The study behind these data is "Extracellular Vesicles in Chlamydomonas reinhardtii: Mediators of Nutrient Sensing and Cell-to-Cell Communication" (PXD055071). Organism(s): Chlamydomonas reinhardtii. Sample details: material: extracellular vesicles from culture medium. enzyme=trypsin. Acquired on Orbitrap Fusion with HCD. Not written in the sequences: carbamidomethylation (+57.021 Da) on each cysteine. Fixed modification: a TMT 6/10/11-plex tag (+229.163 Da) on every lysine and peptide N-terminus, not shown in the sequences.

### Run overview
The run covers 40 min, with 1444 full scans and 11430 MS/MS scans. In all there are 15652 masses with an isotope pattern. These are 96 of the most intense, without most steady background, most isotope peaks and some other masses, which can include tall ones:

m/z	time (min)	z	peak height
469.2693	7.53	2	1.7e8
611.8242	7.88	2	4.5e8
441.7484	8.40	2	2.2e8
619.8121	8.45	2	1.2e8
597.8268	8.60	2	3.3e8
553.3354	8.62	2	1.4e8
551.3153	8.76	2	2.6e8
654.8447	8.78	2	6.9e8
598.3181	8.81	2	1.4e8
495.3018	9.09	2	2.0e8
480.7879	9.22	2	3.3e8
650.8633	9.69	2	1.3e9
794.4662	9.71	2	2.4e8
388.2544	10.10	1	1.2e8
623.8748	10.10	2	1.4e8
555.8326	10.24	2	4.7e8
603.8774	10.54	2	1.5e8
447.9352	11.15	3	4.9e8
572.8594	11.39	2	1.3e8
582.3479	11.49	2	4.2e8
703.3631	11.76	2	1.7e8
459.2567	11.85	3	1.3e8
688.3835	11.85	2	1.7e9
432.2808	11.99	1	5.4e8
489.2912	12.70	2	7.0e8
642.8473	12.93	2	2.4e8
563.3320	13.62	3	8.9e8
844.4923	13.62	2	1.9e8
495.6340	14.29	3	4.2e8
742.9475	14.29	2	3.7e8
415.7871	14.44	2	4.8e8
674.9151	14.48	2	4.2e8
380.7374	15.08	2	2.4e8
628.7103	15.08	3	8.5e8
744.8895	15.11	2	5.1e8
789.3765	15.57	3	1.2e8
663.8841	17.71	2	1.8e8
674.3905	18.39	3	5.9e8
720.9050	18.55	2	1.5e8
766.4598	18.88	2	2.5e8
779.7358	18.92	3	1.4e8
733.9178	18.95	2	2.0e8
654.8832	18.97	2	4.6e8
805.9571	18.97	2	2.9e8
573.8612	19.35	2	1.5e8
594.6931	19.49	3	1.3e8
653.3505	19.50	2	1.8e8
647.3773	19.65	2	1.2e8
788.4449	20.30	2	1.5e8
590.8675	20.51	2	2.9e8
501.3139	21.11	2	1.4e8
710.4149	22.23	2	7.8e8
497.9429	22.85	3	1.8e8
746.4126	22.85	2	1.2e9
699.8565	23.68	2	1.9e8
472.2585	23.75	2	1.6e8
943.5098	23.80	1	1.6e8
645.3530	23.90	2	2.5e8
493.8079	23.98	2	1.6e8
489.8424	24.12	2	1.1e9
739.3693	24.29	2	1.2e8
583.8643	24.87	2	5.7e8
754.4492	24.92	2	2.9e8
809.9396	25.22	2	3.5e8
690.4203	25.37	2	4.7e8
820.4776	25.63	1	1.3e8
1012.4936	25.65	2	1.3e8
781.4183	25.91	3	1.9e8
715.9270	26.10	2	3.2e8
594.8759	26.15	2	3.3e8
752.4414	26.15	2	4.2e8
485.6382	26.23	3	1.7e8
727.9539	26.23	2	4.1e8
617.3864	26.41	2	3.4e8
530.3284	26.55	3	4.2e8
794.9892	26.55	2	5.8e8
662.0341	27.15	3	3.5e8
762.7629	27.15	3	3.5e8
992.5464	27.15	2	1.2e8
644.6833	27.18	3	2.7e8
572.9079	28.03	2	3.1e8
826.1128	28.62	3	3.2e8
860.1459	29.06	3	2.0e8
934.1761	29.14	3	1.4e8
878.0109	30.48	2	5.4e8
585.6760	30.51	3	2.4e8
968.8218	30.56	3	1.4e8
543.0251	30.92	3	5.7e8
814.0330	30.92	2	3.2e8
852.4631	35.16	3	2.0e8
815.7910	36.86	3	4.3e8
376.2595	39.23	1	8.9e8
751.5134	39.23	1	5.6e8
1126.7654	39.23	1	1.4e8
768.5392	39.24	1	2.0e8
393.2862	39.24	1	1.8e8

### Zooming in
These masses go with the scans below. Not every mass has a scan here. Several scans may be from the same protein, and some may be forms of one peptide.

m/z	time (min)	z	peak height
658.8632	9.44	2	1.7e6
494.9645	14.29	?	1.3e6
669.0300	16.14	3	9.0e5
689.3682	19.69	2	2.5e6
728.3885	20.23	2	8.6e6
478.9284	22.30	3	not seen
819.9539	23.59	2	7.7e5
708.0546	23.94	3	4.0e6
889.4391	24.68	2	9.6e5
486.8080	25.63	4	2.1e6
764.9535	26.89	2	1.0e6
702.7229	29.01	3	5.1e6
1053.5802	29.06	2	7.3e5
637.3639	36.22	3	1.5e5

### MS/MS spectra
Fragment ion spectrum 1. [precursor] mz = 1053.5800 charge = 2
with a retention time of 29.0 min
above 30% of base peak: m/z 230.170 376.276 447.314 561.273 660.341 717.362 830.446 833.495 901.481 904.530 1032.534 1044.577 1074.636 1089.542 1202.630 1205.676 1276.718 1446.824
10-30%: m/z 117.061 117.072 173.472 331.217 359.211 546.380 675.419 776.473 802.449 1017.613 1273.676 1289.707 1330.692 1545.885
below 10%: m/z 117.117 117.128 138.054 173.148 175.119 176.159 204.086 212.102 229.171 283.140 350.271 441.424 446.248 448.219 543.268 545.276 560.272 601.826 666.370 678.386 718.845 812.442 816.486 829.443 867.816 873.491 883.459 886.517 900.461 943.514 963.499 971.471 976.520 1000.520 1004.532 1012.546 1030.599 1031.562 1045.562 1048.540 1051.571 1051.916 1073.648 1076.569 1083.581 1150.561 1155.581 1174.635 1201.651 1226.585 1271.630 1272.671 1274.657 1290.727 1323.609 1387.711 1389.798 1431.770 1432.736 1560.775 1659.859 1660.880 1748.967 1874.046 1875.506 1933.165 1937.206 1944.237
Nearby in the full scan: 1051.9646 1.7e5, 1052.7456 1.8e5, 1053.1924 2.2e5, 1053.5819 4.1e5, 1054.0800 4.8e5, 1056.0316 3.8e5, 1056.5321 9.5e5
Possible peptides:
  ESDVGLAMGIAGTEVAK [0.99]
Annotated peaks: b3 561.273, b7 901.481, y9 1074.636, b6 830.446, y7 904.530, intact tag 230.170, y1 376.276, prec-H2O^2 1044.577, y6 833.495, b5 717.362, y10 1205.676, b9 1089.542, b8 1032.534, y2 447.314, b10 1202.630, y11 1276.718, b4 660.341, y13 1446.824, b11 1273.676, b1 359.211, y3 546.380, y14 1545.885, a6 802.449, y8 1017.613, y4 675.419, y5 776.473, a1 331.217, b12 1330.692, y12 1389.798, b14 1560.775, b2 446.248, a7 873.491, a10 1174.635, y7-H2O 886.517, b6-H2O 812.442, a8 1004.532, b3-H2O 543.268, b15 1659.859

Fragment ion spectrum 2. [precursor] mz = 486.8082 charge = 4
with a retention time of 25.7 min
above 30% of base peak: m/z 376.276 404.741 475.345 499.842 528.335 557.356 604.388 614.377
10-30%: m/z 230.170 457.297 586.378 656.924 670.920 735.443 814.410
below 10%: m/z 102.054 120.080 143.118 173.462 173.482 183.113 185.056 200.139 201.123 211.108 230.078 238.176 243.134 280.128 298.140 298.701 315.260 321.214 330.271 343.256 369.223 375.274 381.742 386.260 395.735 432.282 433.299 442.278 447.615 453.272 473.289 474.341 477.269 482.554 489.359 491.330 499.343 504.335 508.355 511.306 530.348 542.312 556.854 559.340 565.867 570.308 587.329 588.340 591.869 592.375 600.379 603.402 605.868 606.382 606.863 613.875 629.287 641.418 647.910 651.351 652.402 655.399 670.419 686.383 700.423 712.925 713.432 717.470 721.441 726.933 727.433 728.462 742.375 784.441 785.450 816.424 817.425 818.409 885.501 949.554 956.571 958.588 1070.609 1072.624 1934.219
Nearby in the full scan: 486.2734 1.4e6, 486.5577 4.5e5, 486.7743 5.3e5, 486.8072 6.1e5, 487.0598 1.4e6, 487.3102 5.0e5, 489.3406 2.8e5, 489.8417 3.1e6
Possible peptides:
  LNALKDNIEVK [0.99]
Annotated peaks: b7^2 614.377, y2 475.345, y1 376.276, y3 604.388, b6^2 557.356, b3 528.335, b5^2 499.842, intact tag 230.170, y3-H2O 586.378, b2 457.297, b8^2 670.920, b9^2 735.443, b1 343.256, internal-KD 473.289, b9-NH3^2+i 727.433, b9-NH3^2 726.933, b7-NH3^2 605.868, y4 717.470, internal-DN 230.078, b5-NH3^2 491.330, internal-LKDN 700.423, y7^2 652.402, imm E 102.054, a1 315.260, b4 641.418, y2^2 238.176, internal-IE 243.134, prec-NH3^4 482.554, b3-NH3 511.306

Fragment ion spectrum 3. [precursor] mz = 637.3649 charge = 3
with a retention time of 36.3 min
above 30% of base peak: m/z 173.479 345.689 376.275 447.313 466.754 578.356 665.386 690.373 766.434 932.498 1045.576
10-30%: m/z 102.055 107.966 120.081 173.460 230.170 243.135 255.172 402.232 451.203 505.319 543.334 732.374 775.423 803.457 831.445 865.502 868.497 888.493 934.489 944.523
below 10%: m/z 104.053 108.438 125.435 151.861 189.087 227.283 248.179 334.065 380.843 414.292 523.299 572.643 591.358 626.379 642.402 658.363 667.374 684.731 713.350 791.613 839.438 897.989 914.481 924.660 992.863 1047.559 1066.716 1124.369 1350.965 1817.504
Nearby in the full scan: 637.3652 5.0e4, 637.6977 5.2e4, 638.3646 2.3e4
Possible peptides:
  LAEM[Oxidation]IELVTSMAK [0.99]
Annotated peaks: b6 932.498, y2 447.313, y5 766.434, b4 690.373, y1 376.275, y4 665.386, y3 578.356, b7 1045.576, b5 803.457, intact tag 230.170, b3 543.334, internal-IE 243.135, y6 865.502, b6-CH4SO 868.497, imm E 102.055, b6-H2O 914.481, b2 414.292, internal-TS 189.087, imm M 104.053

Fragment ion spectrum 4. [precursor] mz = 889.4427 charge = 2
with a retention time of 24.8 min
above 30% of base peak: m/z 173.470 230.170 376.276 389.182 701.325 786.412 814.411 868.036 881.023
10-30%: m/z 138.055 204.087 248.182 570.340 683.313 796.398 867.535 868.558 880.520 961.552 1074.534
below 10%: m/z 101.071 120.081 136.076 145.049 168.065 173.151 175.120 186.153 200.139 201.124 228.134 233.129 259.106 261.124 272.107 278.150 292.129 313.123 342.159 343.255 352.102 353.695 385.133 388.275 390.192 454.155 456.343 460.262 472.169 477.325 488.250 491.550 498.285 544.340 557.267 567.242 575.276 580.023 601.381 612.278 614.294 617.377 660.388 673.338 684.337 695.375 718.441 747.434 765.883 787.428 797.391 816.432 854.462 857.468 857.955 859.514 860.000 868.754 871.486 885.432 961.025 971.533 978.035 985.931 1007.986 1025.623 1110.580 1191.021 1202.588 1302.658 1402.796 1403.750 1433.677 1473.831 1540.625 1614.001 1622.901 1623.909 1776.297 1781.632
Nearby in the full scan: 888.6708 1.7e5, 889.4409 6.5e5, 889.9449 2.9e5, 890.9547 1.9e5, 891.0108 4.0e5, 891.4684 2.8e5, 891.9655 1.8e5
Possible peptides: unassigned

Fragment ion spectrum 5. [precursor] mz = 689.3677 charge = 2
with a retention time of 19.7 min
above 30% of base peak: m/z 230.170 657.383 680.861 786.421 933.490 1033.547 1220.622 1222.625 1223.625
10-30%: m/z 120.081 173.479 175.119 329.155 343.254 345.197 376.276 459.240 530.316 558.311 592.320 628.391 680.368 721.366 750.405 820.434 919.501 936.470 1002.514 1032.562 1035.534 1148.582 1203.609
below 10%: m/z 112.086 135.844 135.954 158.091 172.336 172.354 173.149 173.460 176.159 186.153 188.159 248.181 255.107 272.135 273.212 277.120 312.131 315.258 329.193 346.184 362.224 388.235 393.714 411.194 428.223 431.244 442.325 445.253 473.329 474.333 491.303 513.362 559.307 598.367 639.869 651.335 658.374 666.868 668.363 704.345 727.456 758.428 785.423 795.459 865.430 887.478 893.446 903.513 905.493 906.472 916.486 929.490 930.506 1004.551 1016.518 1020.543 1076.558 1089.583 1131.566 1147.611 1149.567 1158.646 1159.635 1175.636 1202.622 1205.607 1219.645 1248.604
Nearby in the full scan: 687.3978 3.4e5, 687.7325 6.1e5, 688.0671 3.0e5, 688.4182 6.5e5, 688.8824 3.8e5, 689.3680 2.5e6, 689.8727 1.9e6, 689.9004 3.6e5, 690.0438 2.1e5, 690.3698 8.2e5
Possible peptides:
  DNVVEFVGNR [0.99]
Annotated peaks: b5 786.421, b4 657.383, prec-NH3^2 680.861, y9 1033.547, b6 933.490, intact tag 230.170, b3 558.311, y5 592.320, y1 175.119, b1 345.197, y7 820.434, b7 1032.562, prec-H2O^2 680.368, a3 530.316, b2 459.240, y6 721.366, imm F 120.081, b9 1203.609, y3-NH3 329.155, y8 919.501, b8 1089.583, a6 905.493, y3 346.184, a5 758.428, y2-NH3 272.135, y4 445.253, y1-NH3 158.091, imm R-NH3 112.086, y9-NH3 1016.518, a2 431.244, a9 1175.636, y4-NH3 428.223, internal-EF 277.120, y6-NH3 704.345

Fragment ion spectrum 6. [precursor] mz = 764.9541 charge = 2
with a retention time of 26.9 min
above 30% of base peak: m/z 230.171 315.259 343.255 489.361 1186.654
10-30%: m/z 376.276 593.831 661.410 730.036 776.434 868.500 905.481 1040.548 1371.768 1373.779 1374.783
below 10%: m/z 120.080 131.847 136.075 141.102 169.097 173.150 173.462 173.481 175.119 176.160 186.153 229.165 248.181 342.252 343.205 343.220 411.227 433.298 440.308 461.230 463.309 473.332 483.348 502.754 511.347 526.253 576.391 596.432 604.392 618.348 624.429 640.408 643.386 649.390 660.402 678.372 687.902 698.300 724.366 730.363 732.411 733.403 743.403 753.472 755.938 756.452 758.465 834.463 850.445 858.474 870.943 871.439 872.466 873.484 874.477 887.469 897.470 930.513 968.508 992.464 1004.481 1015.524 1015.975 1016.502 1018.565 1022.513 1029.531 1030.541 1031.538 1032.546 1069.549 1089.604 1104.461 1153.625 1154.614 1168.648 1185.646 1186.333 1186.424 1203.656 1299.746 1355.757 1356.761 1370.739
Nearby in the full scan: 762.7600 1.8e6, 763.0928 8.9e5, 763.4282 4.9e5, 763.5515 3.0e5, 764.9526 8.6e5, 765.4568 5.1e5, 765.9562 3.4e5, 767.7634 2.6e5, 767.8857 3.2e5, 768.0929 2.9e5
Possible peptides:
  LPALEDGDLK [0.99]
Annotated peaks: y9 1186.654, b1 343.255, intact tag 230.171, y2 489.361, a1 315.259, y4 661.410, b8 1040.548, y1 376.276, y6 905.481, b6 868.500, y5 776.434, y9^2 593.831, y7 1018.565, b3 511.347, internal-PA 169.097, y8 1089.604, b4 624.429, y9-H2O 1168.648, y3 604.392, b9 1153.625, y6-H2O 887.469, b5 753.472, internal-PALED 526.253, internal-PALE 411.227, internal-PA-CO 141.102, a4 596.432, b2 440.308, a3 483.348

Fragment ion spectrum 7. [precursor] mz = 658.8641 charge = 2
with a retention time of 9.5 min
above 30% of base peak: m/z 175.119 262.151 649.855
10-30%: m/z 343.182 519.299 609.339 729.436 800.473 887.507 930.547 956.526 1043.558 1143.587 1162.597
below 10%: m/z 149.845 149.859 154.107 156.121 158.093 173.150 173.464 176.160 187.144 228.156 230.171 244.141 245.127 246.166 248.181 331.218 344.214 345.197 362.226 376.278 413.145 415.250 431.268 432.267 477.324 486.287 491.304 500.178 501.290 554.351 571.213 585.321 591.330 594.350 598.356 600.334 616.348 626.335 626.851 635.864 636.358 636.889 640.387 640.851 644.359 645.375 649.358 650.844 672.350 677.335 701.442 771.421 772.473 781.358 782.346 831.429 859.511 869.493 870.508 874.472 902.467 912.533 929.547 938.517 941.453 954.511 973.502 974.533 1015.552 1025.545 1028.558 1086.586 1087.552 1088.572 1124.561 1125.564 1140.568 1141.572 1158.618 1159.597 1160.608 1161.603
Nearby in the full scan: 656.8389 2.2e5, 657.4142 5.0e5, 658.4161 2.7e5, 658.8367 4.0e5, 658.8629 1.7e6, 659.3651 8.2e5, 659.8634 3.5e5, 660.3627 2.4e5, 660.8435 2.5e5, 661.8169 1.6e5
Possible peptides:
  NAAGEVVSAGGR [0.90]
Annotated peaks: prec-H2O^2 649.855, y1 175.119, intact tag 230.171, b5 672.350, b6 771.421, y11 973.502, y10 902.467, y7 645.375, y1-NH3 158.093, b1 344.214, a5 644.359, b2 415.250, y9 831.429, b9 1028.558, b3 486.287

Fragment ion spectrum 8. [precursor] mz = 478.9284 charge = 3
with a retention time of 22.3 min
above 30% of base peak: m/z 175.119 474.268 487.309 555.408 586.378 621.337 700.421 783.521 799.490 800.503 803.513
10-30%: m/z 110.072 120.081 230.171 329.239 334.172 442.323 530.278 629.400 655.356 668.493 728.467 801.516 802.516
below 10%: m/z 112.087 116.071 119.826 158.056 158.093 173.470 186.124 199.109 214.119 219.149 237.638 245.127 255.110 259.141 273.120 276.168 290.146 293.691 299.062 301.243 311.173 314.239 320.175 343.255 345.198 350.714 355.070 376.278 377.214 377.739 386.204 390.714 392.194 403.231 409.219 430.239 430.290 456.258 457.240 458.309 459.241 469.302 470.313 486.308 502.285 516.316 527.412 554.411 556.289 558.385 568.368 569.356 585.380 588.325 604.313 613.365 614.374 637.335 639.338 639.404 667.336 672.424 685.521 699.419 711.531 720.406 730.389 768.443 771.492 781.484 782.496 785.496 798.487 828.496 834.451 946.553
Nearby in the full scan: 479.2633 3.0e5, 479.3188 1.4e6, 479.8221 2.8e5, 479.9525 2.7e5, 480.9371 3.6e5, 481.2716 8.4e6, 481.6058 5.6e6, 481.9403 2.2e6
Possible peptides:
  N[Deamidated]GGAHLVFFSR [0.98]
Annotated peaks: y1 175.119, imm F 120.081, b4 530.278, intact tag 230.171, y5 655.356, b5^2 334.172, imm H 110.072, y6 768.443, y4 556.289, y1-NH3 158.093, a4 502.285, b5 667.336, imm R-NH3 112.087, b6^2 390.714, b1 345.198, y2-NH3 245.127, y3-NH3 392.194, b3 459.241, a5 639.338, y3 409.219

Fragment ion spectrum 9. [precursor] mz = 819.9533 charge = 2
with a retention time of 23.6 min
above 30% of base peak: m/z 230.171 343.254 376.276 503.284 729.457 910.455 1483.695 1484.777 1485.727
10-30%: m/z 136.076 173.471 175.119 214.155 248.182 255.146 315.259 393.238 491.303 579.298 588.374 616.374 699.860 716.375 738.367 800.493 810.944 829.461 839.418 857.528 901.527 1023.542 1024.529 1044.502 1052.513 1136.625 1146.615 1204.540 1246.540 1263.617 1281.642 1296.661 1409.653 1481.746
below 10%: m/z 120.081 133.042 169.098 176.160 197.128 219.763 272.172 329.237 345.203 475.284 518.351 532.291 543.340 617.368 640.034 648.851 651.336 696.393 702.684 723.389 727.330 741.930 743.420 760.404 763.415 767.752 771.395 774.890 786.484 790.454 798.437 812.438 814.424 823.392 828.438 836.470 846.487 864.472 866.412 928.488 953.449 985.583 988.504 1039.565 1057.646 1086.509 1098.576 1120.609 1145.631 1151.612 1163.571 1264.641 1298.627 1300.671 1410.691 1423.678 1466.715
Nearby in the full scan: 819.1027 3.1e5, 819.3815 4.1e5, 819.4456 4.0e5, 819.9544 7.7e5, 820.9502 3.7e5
Possible peptides:
  ICIIATSCDK [0.99]
Annotated peaks: intact tag 230.171, y1 376.276, y6 910.455, b4 729.457, b1 343.254, b2 503.284, y9 1296.661, y7 1023.542, b3 616.374, y5 839.418, b5 800.493, b9 1263.617, a1 315.259, a3 588.374, prec-H2O^2 810.944, b6 901.527, y4 738.367, y8 1136.625, y2 491.303, imm C(cam) 133.042, y3 651.336, a2 475.284

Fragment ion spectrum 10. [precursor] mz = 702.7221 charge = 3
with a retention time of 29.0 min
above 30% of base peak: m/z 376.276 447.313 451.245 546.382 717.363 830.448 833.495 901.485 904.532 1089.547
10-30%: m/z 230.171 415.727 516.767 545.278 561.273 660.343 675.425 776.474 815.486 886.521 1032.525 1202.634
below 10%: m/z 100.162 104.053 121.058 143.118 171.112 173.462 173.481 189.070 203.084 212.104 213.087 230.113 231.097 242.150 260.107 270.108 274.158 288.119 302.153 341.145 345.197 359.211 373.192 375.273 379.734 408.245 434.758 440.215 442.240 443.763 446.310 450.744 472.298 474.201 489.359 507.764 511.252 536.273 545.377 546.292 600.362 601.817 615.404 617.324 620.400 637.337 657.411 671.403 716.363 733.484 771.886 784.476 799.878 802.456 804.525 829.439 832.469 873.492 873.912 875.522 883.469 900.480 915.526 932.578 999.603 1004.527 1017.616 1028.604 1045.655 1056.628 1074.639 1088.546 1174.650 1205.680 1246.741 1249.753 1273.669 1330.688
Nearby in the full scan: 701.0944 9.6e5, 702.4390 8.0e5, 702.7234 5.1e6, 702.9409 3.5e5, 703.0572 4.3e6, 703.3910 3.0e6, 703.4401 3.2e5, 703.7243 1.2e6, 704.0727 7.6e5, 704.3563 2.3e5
The same neutral mass as scan 1, at another charge and at about the same time. Recurring here: scan 1's y3, y4, y5, y6, y7, y8, y9 and y10.
Possible peptides:
  ESDVGLAMGIAGTEVAK [0.99]
Annotated peaks: b9 1089.547, b7 901.485, y2 447.313, y6 833.495, b6 830.448, y3 546.382, b5 717.363, y7 904.532, y1 376.276, y4 675.425, b8 1032.525, y7-H2O 886.521, y5 776.474, b10 1202.634, y6-H2O 815.486, b3 561.273, intact tag 230.171, b4 660.343, y9 1074.639, internal-AMG 260.107, a6 802.456, b11 1273.669, y9-H2O 1056.628, imm M 104.053, internal-GL-CO 143.118, y6-H2O^2 408.245, internal-AM 203.084, y8 1017.616, b7-H2O 883.469, internal-GTE-H2O 270.108, internal-MG 189.070, b1 359.211, internal-AGT-H2O 212.104, a7 873.492, y7-H2O^2 443.763, internal-GL 171.112, b12 1330.688, internal-GTE 288.119, internal-MGI 302.153, internal-GLAM 373.192, y10 1205.680, internal-TE-H2O 213.087, internal-GLA 242.150, y4-H2O 657.411, internal-AGT 230.113, internal-TE 231.097, y8-H2O 999.603, a8 1004.527, y5-H2O^2 379.734

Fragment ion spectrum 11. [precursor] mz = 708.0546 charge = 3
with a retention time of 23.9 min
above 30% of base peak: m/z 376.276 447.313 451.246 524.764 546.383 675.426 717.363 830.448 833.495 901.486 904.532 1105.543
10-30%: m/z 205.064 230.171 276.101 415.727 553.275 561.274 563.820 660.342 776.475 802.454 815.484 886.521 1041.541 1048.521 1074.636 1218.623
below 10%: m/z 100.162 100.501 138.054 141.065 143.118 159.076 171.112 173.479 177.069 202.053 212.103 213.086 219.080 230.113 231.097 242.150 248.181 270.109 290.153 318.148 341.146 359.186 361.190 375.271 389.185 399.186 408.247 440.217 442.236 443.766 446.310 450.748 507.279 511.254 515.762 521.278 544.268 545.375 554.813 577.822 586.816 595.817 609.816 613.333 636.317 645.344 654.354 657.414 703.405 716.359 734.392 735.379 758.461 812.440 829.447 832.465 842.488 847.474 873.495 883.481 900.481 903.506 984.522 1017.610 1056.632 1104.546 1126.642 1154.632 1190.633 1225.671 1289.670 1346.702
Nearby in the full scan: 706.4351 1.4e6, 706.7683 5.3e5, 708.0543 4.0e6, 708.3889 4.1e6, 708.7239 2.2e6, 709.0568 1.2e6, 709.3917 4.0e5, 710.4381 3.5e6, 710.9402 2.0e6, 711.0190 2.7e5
Compared with scan 1, this peptide measures about 16.00 Da heavier. Recurring here: scan 1's y2, y3, y4, y5, y6, y7, y8 and y9. Moved by the same mass: that scan's b8 to 1048.521, b9 to 1105.543, b10 to 1218.623, b11 to 1289.670.
Possible peptides:
  ESDVGLAM[Oxidation]GIAGTEVAK [0.99]
Annotated peaks: b7 901.486, b6 830.448, y6 833.495, y7 904.532, y2 447.313, b5 717.363, y3 546.383, b9 1105.543, y1 376.276, y4 675.426, y7-H2O 886.521, b4 660.342, b8 1048.521, y5 776.475, a6 802.454, y6-H2O 815.484, b3 561.274, internal-M[Oxidation]G 205.064, internal-AM[Oxidation]G 276.101, intact tag 230.171, b9-CH4SO 1041.541, b10 1218.623, y9 1074.636, internal-AM[Oxidation] 219.080, internal-M[Oxidation]GI 318.148, b8-CH4SO 984.522, internal-GLAM[Oxidation] 389.185, internal-GL-CO 143.118, y9-H2O 1056.632, internal-M[Oxidation]G-CO 177.069, b11 1289.670, a7 873.495, b6-H2O 812.440, internal-AGT-H2O 212.103, y4-H2O 657.414, b7-H2O 883.481, a10 1190.633, b10-CH4SO 1154.632, y8 1017.610, b11-CH4SO 1225.671, internal-TE 231.097, internal-GLA 242.150, internal-GL 171.112, y6-H2O^2 408.247, internal-GT-H2O 141.065, y7-H2O^2 443.766, internal-TE-H2O 213.086, y12^2 703.405, internal-GT 159.076, internal-AGT 230.113, y5-H2O 758.461

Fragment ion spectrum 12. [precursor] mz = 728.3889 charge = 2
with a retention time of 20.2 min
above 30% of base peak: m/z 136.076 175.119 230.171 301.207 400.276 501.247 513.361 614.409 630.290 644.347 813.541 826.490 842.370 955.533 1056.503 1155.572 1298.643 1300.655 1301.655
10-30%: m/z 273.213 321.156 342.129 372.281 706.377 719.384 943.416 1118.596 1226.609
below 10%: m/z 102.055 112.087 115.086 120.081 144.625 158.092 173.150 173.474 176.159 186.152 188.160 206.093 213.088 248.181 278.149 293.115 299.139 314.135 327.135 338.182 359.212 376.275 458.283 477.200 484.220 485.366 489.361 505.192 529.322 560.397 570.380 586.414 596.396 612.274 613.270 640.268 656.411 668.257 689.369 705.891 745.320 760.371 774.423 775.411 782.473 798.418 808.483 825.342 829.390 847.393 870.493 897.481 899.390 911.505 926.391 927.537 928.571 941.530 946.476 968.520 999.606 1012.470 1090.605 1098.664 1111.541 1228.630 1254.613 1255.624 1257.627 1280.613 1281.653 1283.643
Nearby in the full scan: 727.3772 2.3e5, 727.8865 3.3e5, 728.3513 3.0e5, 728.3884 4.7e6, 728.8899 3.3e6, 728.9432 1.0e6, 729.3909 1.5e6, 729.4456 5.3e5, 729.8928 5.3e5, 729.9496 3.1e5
Possible peptides:
  AVLTPDEYYR [0.99]
Annotated peaks: y4 630.290, b4 614.409, b6 826.490, b1 301.207, b2 400.276, intact tag 230.171, b3 513.361, b7 955.533, y8 1056.503, imm Y 136.076, y6 842.370, y1 175.119, y9 1155.572, y3 501.247, a1 273.213, y7 943.416, b8 1118.596, y2-NH3 321.156, a2 372.281, internal-PDE 342.129, prec-H2O^2 719.384, y6-NH3 825.342, b9 1281.653, y1-NH3 158.092, internal-PD 213.088, b4-H2O 596.396, y3-NH3 484.220, y2 338.182, a7 927.537, a3 485.366, a4 586.414, internal-PDEY 505.192, internal-YY-CO 299.139, a8 1090.605, y4-H2O 612.274, internal-TPD 314.135, y5 745.320, y7-NH3 926.391, internal-PDEYY 668.257, imm R-NH3 112.087, b6-H2O 808.483, internal-EY 293.115, imm E 102.055, internal-YY 327.135

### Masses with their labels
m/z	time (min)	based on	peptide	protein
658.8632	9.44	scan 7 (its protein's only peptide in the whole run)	NAAGEVVSAGGR	phosphoribosylamine--glycine ligase (A0A2K3CNK2) (rests on one peptide)
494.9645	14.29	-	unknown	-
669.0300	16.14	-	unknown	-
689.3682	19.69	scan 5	DNVVEFVGNR	Calcium-transporting ATPase (A0A2K3E3U6)
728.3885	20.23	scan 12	AVLTPDEYYR	Calcium-transporting ATPase (A0A2K3E3U6)
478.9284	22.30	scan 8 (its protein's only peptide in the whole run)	N[Deamidated]GGAHLVFFSR	glutathione transferase (A0A2K3CRT9) (rests on one peptide)
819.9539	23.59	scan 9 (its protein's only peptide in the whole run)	ICIIATSCDK	DJ-1/PfpI domain-containing protein (A0A2K3E4Y8) (rests on one peptide)
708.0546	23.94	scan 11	ESDVGLAM[Oxidation]GIAGTEVAK	Calcium-transporting ATPase (A0A2K3E3U6)
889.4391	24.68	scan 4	unknown	-
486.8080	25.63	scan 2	LNALKDNIEVK	Calcium-transporting ATPase (A0A2K3E3U6)
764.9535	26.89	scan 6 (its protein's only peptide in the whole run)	LPALEDGDLK	Glutathione S-transferase (A0A2K3CWI8) (rests on one peptide)
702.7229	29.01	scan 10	ESDVGLAMGIAGTEVAK	Calcium-transporting ATPase (A0A2K3E3U6)
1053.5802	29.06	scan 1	ESDVGLAMGIAGTEVAK	Calcium-transporting ATPase (A0A2K3E3U6)
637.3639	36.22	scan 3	LAEM[Oxidation]IELVTSMAK	Calcium-transporting ATPase (A0A2K3E3U6)

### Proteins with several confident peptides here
- Scans 1, 2, 3, 5, 10, 11 and 12: 5 peptides of Calcium-transporting ATPase (CHLRE_02g145100v5, A0A2K3E3U6). These scans cover residues 157-167, 434-443, 528-540, 693-709 and 844-853 of its 1184 residues.